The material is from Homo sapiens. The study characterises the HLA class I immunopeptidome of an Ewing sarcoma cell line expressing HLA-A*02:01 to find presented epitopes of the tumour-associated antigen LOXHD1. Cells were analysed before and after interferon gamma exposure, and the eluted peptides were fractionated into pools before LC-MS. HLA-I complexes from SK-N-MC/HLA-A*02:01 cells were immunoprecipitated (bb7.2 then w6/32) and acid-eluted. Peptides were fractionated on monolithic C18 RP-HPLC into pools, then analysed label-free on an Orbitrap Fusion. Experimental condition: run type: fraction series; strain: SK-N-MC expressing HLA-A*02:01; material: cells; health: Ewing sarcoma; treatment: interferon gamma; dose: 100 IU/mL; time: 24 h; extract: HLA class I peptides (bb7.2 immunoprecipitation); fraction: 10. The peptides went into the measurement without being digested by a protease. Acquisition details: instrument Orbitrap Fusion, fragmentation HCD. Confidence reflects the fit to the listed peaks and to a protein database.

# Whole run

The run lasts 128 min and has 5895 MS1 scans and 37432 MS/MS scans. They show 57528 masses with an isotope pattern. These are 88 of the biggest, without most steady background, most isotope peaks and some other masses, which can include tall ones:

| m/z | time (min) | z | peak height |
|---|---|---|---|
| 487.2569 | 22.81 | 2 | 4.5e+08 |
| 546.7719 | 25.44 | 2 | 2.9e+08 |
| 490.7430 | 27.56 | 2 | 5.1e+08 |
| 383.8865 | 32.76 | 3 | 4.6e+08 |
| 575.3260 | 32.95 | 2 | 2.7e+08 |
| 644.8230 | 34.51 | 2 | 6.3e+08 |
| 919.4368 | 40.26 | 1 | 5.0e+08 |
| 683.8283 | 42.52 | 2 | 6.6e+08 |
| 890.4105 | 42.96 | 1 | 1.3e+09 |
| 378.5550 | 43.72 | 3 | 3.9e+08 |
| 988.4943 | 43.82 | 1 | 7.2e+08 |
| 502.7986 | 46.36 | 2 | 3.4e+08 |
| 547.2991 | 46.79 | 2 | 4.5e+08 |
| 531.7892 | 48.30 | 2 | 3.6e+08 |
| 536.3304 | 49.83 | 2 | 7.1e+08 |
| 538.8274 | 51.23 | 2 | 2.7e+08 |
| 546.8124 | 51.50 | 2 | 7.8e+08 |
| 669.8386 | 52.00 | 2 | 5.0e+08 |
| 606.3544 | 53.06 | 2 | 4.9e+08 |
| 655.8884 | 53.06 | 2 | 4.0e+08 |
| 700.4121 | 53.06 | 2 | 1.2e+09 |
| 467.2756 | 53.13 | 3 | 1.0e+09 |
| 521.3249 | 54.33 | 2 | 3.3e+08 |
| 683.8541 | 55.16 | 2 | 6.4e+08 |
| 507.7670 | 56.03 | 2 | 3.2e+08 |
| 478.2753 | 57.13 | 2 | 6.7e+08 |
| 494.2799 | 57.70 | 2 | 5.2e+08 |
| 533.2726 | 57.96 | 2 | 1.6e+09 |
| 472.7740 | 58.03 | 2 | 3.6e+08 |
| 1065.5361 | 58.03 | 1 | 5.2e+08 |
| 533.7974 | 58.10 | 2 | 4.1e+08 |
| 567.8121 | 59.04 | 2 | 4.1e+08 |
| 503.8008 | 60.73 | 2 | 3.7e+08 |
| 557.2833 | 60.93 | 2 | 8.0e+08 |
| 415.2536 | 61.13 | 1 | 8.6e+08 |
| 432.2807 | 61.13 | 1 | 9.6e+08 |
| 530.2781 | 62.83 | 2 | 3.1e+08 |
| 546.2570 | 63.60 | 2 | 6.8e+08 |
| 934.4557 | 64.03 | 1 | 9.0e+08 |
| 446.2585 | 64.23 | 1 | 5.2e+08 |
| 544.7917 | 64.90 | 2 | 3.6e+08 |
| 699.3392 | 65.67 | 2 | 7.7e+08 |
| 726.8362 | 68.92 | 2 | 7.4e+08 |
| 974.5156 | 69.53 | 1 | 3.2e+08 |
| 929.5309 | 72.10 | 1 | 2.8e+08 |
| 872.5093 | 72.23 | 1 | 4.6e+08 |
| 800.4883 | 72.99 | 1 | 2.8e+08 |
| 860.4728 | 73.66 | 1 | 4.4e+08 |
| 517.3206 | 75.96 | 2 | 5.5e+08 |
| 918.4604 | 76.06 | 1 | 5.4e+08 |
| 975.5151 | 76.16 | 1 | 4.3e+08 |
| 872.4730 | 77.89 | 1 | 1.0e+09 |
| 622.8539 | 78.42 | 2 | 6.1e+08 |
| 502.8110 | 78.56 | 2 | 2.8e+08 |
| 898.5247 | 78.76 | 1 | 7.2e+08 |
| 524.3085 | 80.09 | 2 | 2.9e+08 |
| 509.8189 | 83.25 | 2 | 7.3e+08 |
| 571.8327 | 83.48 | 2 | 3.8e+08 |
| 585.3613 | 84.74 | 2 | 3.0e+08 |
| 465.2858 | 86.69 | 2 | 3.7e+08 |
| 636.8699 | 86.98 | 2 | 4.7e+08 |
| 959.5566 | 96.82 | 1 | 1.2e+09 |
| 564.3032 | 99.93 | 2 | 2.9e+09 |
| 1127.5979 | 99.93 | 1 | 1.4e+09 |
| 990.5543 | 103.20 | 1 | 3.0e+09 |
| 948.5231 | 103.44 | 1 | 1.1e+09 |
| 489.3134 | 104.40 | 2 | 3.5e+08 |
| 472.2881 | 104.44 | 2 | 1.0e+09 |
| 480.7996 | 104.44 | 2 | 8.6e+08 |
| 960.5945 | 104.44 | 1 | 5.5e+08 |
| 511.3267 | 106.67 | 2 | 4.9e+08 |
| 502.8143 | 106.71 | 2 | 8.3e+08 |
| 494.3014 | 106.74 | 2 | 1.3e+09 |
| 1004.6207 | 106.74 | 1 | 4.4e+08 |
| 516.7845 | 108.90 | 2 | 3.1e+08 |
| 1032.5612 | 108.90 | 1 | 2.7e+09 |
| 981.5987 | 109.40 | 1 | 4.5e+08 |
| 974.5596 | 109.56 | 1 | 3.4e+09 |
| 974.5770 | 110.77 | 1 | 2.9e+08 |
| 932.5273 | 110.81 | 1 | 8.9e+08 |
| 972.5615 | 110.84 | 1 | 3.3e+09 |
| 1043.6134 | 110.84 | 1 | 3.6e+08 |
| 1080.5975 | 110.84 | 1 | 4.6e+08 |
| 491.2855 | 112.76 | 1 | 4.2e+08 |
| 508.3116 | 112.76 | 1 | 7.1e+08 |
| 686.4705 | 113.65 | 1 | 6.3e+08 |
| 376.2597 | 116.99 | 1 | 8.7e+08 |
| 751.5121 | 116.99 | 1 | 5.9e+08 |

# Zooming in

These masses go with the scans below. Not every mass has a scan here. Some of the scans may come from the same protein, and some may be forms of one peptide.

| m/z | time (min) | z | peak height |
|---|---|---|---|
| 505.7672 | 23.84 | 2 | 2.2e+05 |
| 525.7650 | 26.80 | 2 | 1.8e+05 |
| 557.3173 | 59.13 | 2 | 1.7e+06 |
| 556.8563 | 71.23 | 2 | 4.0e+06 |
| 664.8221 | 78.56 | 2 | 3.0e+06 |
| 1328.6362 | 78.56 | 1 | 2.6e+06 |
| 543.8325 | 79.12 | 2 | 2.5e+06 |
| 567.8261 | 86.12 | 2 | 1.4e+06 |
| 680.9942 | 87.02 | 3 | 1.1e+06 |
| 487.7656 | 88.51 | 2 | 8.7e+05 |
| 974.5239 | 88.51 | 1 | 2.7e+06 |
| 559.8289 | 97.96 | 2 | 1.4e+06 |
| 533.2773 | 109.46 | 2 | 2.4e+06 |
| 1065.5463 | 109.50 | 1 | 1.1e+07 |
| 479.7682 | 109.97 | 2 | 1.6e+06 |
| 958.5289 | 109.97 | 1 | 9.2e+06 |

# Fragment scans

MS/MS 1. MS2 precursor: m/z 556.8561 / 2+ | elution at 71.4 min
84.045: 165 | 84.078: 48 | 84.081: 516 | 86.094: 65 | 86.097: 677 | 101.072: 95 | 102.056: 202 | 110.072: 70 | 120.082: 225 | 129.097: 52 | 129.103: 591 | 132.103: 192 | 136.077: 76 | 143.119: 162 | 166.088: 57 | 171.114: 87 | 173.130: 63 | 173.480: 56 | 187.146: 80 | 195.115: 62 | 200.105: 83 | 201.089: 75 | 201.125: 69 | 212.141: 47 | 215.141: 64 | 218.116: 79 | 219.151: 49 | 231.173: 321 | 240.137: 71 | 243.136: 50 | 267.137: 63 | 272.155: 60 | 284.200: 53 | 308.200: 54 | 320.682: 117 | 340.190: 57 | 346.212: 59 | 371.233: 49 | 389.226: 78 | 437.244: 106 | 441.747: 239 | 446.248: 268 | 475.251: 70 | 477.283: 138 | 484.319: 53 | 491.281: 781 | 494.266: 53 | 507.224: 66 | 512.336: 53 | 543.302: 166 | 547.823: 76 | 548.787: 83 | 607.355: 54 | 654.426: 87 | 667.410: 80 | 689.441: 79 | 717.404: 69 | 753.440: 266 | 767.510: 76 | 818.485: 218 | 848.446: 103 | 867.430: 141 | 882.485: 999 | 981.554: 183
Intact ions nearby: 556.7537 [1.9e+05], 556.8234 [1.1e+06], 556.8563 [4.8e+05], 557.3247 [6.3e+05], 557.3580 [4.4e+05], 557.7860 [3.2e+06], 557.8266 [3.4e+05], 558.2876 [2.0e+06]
Assigned peaks: y2 (218.12), y3 (346.21), b2 (171.11), b3 (284.20), b6 (654.43), b7 (767.51), b9(2+) (512.34), y2-H2O (200.11), y2-NH3 (201.09), a2 (143.12), imm(E-H2O) (84.05), imm(K-NH3) (84.08), imm(L/I) (86.10), imm(Q) (101.07), imm(E) (102.06)
Top candidate: GLLEKIIKQA
Reliability: probable, 90%

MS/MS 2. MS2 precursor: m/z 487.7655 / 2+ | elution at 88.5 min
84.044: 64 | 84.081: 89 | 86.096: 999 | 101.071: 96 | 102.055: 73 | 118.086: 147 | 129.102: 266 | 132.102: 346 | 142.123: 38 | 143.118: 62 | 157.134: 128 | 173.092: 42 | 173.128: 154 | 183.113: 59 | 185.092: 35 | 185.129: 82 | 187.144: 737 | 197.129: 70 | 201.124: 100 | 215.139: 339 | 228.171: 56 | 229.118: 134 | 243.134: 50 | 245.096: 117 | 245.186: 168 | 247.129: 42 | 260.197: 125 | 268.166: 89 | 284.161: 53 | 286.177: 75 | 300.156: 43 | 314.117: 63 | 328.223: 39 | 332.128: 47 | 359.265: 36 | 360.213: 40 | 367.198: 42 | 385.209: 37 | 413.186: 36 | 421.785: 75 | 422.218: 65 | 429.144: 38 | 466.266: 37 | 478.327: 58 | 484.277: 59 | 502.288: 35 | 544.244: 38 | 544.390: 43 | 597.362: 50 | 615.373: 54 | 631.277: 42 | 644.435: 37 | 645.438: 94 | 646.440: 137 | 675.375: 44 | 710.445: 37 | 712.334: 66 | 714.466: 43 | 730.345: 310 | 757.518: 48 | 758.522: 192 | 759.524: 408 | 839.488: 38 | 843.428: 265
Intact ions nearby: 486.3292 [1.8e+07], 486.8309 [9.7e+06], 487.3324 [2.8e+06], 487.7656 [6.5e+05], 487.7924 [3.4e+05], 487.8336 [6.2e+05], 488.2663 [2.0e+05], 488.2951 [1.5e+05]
Assigned peaks: y1 (132.10), y2 (245.19), y6 (675.38), b2 (185.13), b3 (300.16), b5 (544.24), b6 (631.28), b7 (730.35), b8 (843.43), y8-CH4SO (839.49), b7-H2O (712.33), a2 (157.13), int(PM(ox)S-H2O) (314.12), int(PM(ox)S) (332.13), imm(L/I) (86.10)
Top candidate: ALDPM(ox)SVLL
Reliability: probable, 95%
Further peaks fit a co-eluting peptide: TLLTAIVKL (2+, m/z 486.33): b2 (215.14), y2 (260.20), b3 (328.22), y3 (359.27), y6 (644.44), y7 (757.52)

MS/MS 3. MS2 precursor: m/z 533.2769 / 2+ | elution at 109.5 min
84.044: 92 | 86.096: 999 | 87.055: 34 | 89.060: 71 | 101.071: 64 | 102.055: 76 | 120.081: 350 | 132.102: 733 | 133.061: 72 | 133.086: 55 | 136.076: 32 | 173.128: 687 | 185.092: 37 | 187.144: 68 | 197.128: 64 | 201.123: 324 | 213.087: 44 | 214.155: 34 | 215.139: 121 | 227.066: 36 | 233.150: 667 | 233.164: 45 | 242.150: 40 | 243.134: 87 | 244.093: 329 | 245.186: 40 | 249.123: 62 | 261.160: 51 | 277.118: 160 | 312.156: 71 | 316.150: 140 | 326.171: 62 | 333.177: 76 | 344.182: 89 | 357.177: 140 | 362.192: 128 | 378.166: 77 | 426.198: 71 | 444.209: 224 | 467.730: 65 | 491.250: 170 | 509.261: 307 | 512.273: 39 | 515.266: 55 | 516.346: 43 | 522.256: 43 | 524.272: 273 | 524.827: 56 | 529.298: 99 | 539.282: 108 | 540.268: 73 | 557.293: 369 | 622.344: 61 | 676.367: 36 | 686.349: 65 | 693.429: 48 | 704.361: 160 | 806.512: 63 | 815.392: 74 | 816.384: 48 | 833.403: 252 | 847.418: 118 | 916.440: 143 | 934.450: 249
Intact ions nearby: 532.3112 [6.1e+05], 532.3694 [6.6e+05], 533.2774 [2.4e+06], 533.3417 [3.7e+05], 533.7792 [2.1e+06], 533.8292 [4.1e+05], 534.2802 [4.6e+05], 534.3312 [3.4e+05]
Assigned peaks: y1 (132.10), y2 (233.15), y3 (362.19), y4 (509.26), y5 (622.34), b2 (201.12), b3 (316.15), b4 (444.21), b5 (557.29), b6 (704.36), b7 (833.40), b8 (934.45), y2-H2O (215.14), y3-H2O (344.18), y4-H2O (491.25), y7-H2O (847.42), b4-H2O (426.20), b5-H2O (539.28), b5-NH3 (540.27), b6-H2O (686.35), b7-H2O (815.39), b7-NH3 (816.38), b8-H2O (916.44), a2 (173.13), a5 (529.30), a6 (676.37), parent-H2O(2+) (524.27), int(QI-CO) (214.16), int(IF-CO) (233.16), int(QI) (242.15), int(DQ) (244.09), int(FE-CO) (249.12), int(IF) (261.16), int(FE) (277.12), int(LDQ) (357.18), int(FET) (378.17), imm(E-H2O) (84.04), imm(L/I) (86.10), imm(Q) (101.07), imm(E) (102.06), imm(F) (120.08)
Top candidate: SLDQIFETL
Reliability: secure, 99%

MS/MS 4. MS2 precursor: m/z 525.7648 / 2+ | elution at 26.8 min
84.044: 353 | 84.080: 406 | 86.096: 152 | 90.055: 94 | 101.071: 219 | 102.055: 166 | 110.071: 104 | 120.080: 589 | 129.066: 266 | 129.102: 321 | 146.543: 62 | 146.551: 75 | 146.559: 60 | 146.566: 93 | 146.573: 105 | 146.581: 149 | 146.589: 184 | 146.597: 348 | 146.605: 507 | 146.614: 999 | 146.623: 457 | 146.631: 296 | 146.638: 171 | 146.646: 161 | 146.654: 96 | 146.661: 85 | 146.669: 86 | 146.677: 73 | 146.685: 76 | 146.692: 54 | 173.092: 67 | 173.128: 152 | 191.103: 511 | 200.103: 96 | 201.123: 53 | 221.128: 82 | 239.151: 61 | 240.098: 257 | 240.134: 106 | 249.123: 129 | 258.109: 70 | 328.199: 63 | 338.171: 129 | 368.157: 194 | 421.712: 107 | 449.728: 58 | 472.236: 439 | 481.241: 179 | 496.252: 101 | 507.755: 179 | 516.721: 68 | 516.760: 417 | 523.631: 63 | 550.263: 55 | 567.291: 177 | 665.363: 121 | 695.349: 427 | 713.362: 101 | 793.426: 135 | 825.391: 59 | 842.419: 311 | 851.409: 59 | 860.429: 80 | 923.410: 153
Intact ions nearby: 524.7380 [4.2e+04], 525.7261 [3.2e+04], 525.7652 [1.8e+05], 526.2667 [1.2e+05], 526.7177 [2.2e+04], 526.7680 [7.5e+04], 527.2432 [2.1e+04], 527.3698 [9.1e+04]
Assigned peaks: y1 (90.06), y2 (191.10), y3 (338.17), y6 (665.36), y7 (793.43), b2 (258.11), b6 (713.36), b7 (860.43), b8(2+) (481.24), y2-H2O (173.09), b2-H2O (240.10), b3-H2O (368.16), b4-H2O (496.25), b4-NH3(2+) (249.12), b5-H2O (567.29), b6-H2O (695.35), b7-H2O (842.42), b7-H2O(2+) (421.71), b8-H2O(2+) (472.24), a1 (102.06), parent-H2O(2+) (516.76), int(QKA) (328.20), imm(E-H2O) (84.04), imm(K-NH3) (84.08), imm(Q) (101.07), imm(F) (120.08)
Top candidate: EQQKAQFTA
Reliability: secure, 99%

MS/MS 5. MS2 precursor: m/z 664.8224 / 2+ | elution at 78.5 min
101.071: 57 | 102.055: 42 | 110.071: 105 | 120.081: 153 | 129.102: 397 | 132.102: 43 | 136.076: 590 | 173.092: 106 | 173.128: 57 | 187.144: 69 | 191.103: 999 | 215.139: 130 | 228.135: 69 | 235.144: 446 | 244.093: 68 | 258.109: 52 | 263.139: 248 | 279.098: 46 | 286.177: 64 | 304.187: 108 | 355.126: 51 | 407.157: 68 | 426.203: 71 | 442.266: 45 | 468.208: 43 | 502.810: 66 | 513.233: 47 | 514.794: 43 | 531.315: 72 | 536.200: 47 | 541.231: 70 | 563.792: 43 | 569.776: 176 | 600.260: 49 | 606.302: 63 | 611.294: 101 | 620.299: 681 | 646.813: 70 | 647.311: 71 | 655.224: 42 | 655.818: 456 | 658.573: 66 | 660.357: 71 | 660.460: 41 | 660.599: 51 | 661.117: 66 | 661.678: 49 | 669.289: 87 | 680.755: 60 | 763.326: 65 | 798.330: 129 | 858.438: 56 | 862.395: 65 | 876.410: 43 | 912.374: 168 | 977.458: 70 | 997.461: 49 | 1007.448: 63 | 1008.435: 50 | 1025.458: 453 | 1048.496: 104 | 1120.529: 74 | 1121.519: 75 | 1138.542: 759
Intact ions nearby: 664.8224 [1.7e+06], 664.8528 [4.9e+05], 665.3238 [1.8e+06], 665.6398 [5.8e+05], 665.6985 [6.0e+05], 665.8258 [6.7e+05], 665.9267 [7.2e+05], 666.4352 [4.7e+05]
Assigned peaks: y2 (191.10), y3 (304.19), y6 (531.32), y7 (660.36), b2 (263.14), b3 (426.20), b4 (541.23), b5 (669.29), b6 (798.33), b8 (912.37), b9 (1025.46), b10 (1138.54), y2-H2O (173.09), y3-H2O (286.18), y10-H2O (1048.50), b9-H2O (1007.45), b9-NH3 (1008.44), b10-H2O (1120.53), b10-NH3 (1121.52), a2 (235.14), a4 (513.23), a9 (997.46), parent-H2O(2+) (655.82), int(LT-CO) (187.14), int(LT) (215.14), int(GGL) (228.14), int(DQ) (244.09), int(QE) (258.11), int(YD) (279.10), int(YDQ) (407.16), int(YDQE) (536.20), imm(Q) (101.07), imm(E) (102.06), imm(Y) (136.08)
Top candidate: YVYDQEGGLLTA
Reliability: secure, 99%

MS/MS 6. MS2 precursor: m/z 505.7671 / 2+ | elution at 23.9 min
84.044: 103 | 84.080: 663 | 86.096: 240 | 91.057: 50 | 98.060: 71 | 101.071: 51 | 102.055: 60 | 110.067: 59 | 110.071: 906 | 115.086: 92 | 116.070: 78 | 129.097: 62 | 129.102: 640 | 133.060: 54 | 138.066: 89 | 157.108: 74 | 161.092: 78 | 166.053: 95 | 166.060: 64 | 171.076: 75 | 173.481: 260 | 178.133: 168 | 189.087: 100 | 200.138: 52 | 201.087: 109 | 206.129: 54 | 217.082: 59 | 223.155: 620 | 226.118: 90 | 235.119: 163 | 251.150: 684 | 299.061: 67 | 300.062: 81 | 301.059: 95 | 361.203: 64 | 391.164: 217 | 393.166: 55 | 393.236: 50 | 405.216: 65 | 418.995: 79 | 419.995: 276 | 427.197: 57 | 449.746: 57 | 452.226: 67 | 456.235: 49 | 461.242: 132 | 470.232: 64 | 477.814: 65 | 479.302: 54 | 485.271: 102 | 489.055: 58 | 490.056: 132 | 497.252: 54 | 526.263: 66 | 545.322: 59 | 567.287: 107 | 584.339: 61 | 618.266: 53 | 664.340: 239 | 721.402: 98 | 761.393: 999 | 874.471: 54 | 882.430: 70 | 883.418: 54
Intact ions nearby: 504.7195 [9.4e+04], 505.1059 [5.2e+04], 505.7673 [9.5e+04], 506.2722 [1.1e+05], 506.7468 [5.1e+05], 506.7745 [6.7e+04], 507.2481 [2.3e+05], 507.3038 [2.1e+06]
Assigned peaks: y4 (427.20), y5 (526.26), y8 (882.43), b4 (485.27), b5 (584.34), b6 (721.40), b6(2+) (361.20), b8(2+) (461.24), y2-H2O (201.09), parent-NH3(2+) (497.25), imm(E-H2O) (84.04), imm(K-NH3) (84.08), imm(L/I) (86.10), imm(Q) (101.07), imm(E) (102.06), imm(H) (110.07)
Top candidate: KLQDVHAEA
Reliability: secure, 98%

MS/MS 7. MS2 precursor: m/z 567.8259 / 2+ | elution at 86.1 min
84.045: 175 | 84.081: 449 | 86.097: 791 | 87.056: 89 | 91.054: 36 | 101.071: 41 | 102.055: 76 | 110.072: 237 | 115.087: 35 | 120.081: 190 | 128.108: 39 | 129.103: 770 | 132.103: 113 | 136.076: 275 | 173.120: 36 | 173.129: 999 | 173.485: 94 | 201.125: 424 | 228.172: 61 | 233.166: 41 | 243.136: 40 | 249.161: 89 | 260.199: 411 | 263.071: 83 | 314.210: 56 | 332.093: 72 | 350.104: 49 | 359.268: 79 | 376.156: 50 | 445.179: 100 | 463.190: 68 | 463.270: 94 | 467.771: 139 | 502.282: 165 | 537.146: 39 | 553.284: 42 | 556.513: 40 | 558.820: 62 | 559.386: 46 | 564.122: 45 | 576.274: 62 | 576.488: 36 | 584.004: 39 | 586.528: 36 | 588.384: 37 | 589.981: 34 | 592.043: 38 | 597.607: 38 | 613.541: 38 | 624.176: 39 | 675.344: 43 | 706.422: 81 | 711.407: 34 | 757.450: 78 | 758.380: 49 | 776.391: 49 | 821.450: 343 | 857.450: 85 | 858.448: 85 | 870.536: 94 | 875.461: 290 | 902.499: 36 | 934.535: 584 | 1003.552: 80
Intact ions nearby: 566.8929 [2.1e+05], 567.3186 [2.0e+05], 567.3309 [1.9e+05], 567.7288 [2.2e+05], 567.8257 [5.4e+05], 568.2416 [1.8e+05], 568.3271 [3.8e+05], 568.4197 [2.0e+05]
Assigned peaks: y1 (132.10), y2 (260.20), y3 (359.27), y5 (559.39), y6 (706.42), y7 (821.45), y8 (934.54), y8(2+) (467.77), b2 (201.13), b3 (314.21), b5 (576.27), b7 (776.39), b8 (875.46), b9 (1003.55), b9(2+) (502.28), y7-CH4SO (757.45), y8-CH4SO (870.54), b7-H2O (758.38), b8-H2O (857.45), a2 (173.13), parent-H2O(2+) (558.82), int(VK) (228.17), int(DM(ox)) (263.07), int(DM(ox)S-H2O) (332.09), int(DM(ox)S) (350.10), int(LDM(ox)) (376.16), int(LDM(ox)S) (463.19), imm(K-NH3) (84.08), imm(L/I) (86.10), b8-H2O M+1 (858.45)
Top candidate: SLLDM(ox)SLVKL
Reliability: secure, 99%

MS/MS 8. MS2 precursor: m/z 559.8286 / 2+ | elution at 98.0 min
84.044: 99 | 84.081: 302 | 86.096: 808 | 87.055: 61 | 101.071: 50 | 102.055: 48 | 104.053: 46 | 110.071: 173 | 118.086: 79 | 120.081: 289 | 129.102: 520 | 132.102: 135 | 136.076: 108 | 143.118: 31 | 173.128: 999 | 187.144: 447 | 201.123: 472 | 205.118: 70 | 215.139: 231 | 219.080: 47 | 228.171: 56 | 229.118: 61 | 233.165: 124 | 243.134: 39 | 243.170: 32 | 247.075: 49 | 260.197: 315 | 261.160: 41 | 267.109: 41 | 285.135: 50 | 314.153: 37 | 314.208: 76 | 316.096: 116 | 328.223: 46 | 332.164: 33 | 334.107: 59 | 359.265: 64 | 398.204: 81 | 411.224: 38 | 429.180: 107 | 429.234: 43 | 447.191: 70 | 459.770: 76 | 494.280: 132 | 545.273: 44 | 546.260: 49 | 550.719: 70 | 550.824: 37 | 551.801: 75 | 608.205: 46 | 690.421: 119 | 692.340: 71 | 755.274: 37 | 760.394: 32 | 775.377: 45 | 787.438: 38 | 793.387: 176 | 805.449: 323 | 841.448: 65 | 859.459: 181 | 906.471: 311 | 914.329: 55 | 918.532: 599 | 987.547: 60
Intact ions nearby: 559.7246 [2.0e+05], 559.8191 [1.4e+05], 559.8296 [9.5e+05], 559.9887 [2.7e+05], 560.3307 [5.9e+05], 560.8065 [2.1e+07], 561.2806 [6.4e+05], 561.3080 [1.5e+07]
Against scan 7, the neutral mass is about 15.99 Da lighter. Recurring here: scan 7's b2, b3, y1, y2 and y3. Shifted by that mass, divided by the ion's charge: that scan's b7 to 760.39, b8 to 859.46, b9 to 987.55, b9(2+) to 494.28, y6 to 690.42.
Assigned peaks: y1 (132.10), y2 (260.20), y3 (359.27), y6 (690.42), y7 (805.45), y8 (918.53), y8(2+) (459.77), b2 (201.12), b3 (314.21), b4 (429.23), b7 (760.39), b8 (859.46), b9 (987.55), b9(2+) (494.28), y2-NH3 (243.17), y7-H2O (787.44), b4-H2O (411.22), b8-H2O (841.45), a2 (173.13), parent-H2O(2+) (550.82), int(MS) (219.08), int(VK) (228.17), int(LD) (229.12), int(DM) (247.08), int(MSL-H2O) (314.15), int(DMS-H2O) (316.10), int(MSL) (332.16), int(DMS) (334.11), int(LDMS) (447.19), imm(K-NH3) (84.08), imm(L/I) (86.10), imm(M) (104.05)
Top candidate: SLLDMSLVKL
Reliability: secure, 99%
Further peaks fit a co-eluting peptide: TLLTFFHEL (2+, m/z 560.81): b2 (215.14), b3 (328.22), y3 (398.20), y4 (545.27), y5 (692.34), y6 (793.39), y7 (906.47)

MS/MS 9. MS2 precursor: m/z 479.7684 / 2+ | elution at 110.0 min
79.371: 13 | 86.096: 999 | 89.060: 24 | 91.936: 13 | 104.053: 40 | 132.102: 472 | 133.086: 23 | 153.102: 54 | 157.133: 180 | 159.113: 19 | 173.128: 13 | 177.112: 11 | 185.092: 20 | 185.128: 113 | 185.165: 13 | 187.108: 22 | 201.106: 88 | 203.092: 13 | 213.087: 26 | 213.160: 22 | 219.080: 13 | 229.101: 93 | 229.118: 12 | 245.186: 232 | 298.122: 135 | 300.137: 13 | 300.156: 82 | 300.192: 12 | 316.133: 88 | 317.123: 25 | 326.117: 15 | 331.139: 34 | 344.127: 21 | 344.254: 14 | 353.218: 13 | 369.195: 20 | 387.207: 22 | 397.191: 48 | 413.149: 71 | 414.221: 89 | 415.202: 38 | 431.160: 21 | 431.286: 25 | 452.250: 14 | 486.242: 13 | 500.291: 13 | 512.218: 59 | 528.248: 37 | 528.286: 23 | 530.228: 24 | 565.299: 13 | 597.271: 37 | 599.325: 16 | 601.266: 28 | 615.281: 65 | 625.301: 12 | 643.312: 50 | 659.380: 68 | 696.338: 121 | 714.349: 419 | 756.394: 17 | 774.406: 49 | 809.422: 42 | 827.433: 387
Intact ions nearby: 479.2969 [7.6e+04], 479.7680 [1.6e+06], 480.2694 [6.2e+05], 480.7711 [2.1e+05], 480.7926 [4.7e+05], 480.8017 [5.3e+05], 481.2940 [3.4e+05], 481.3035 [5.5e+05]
Compared with scan 2, this peptide measures about 15.99 Da lighter. Shared peaks include scan 2's b2, b3, y1 and y2. Moved by the same mass: scan 2's b5 to 528.25, b6 to 615.28, b7 to 714.35, b8 to 827.43, y6 to 659.38.
Assigned peaks: y1 (132.10), y2 (245.19), y3 (344.25), y4 (431.29), y6 (659.38), y7 (774.41), b2 (185.13), b3 (300.16), b5 (528.25), b6 (615.28), b7 (714.35), b8 (827.43), y7-H2O (756.39), b6-H2O (597.27), b7-H2O (696.34), b8-H2O (809.42), a2 (157.13), int(SV-CO) (159.11), int(DP-CO) (185.09), int(VL-CO) (185.17), int(SV) (187.11), int(PM-CO) (201.11), int(DP) (213.09), int(VL) (213.16), int(MS) (219.08), int(PM) (229.10), int(LD) (229.12), int(PMS-H2O) (298.12), int(SVL) (300.19), int(PMS) (316.13), int(DPM) (344.13), int(PMSV) (415.20), int(DPMS) (431.16), int(PMSVL) (528.29), imm(L/I) (86.10), imm(M) (104.05)
Top candidate: ALDPMSVLL
Reliability: secure, 99%

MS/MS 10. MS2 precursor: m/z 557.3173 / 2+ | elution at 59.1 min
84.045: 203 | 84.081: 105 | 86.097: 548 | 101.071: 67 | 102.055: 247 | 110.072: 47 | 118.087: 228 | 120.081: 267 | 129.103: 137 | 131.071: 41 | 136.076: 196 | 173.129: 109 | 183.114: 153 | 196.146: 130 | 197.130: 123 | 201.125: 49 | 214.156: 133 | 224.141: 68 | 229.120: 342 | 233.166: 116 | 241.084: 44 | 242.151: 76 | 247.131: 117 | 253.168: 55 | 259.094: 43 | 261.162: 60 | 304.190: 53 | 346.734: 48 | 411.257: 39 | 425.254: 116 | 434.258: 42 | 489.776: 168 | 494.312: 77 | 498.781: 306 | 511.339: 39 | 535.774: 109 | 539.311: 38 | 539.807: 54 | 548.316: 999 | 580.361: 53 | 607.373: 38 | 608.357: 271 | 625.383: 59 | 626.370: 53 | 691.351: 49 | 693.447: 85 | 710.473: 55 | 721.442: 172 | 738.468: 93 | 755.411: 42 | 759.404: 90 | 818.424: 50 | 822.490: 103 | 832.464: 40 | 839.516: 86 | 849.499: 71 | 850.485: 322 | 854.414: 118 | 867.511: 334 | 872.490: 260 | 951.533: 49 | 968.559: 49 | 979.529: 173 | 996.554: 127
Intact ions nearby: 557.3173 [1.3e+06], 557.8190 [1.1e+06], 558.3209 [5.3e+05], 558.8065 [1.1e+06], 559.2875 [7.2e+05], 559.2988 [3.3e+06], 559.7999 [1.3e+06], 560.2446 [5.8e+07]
Assigned peaks: y1 (118.09), y2 (247.13), y6 (759.40), y7 (872.49), b2 (242.15), b4 (511.34), b5 (625.38), b6 (738.47), b7 (867.51), b7(2+) (434.26), b8 (996.55), b8(2+) (498.78), y2-H2O (229.12), b2-H2O (224.14), b4-NH3 (494.31), b5-H2O (607.37), b5-NH3 (608.36), b5-H2O(2+) (304.19), b6-NH3 (721.44), b7-H2O (849.50), b7-NH3 (850.49), b7-H2O(2+) (425.25), b8-NH3 (979.53), b8-H2O(2+) (489.78), a1 (101.07), a2 (214.16), a6 (710.47), a7 (839.52), a8 (968.56), parent-H2O(2+) (548.32), int(EE-H2O) (241.08), int(EE) (259.09), imm(E-H2O) (84.05), imm(L/I) (86.10), imm(E) (102.06)
Top candidate: QLIRNLEEV
Reliability: secure, 99%

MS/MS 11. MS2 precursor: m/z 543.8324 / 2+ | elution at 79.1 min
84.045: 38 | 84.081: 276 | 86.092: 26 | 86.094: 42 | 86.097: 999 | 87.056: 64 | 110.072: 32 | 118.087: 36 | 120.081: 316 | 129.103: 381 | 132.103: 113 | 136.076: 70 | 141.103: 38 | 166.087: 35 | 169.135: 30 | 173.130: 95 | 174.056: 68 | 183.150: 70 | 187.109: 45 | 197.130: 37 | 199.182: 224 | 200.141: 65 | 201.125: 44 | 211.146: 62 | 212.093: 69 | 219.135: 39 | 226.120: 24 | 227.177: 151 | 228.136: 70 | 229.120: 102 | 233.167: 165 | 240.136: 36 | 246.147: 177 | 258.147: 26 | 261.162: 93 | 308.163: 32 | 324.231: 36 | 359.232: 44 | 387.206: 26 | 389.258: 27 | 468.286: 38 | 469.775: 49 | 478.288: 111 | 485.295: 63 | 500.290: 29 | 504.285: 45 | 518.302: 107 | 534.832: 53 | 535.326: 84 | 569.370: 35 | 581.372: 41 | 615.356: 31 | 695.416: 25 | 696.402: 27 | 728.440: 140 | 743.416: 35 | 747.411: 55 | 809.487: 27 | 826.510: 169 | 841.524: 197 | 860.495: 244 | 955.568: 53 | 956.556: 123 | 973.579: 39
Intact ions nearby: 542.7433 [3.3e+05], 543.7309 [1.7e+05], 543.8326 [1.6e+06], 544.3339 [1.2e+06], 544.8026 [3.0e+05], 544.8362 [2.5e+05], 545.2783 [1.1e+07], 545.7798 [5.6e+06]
Assigned peaks: y1 (132.10), y2 (246.15), y3 (359.23), y5 (569.37), y7 (826.51), b2 (261.16), b3 (389.26), b4 (518.30), b5 (615.36), b6 (728.44), b7 (841.52), b8 (955.57), b8(2+) (478.29), y2-H2O (228.14), y2-NH3 (229.12), y7-NH3 (809.49), b4-H2O (500.29), b8-NH3(2+) (469.78), a2 (233.17), parent-H2O(2+) (534.83), parent-NH3(2+) (535.33), int(PI-CO) (183.15), int(IL-CO) (199.18), int(PI) (211.15), int(IL) (227.18), int(KE-H2O) (240.14), int(KE) (258.15), int(PIL) (324.23), int(LKEP) (468.29), imm(E-H2O) (84.05), imm(K-NH3) (84.08), imm(L/I) (86.10), imm(N) (87.06), imm(F) (120.08)
Top candidate: FLKEPILNI
Reliability: secure, 99%

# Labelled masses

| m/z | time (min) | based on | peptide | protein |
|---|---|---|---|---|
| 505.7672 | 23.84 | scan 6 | KLQDVHAEA | IFIT5 |
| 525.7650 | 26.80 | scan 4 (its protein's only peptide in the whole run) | EQQKAQFTA | TIMM8B (rests on one peptide) |
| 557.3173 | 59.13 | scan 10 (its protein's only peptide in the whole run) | QLIRNLEEV | TCHP (rests on one peptide) |
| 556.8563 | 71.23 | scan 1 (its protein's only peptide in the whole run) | GLLEKIIKQA | MED17 (rests on one peptide) |
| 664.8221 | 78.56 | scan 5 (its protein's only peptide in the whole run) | YVYDQEGGLLTA | FAAP100 (rests on one peptide) |
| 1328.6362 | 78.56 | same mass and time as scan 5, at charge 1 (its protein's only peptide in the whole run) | YVYDQEGGLLTA | FAAP100 (rests on one peptide) |
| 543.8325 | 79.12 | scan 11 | FLKEPILNI | PSME3 |
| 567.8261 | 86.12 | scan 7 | SLLDM(ox)SLVKL | CDCA4 |
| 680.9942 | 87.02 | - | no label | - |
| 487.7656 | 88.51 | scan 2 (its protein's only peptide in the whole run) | ALDPM(ox)SVLL | PRCP (rests on one peptide) |
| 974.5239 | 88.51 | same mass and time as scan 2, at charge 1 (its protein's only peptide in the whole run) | ALDPM(ox)SVLL | PRCP (rests on one peptide) |
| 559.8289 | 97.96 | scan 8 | SLLDMSLVKL | CDCA4 |
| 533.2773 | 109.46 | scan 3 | SLDQIFETL | CDCA4 |
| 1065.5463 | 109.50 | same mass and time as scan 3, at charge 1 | SLDQIFETL | CDCA4 |
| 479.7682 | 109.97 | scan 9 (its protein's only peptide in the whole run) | ALDPMSVLL | PRCP (rests on one peptide) |
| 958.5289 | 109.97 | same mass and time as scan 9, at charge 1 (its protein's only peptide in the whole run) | ALDPMSVLL | PRCP (rests on one peptide) |

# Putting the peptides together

- Scans 3, 7 and 8: 2 peptides of Cell division cycle-associated protein 4 (CDCA4, Q9BXL8). These scans cover residues 36-45 and 161-169 of its 241 residues.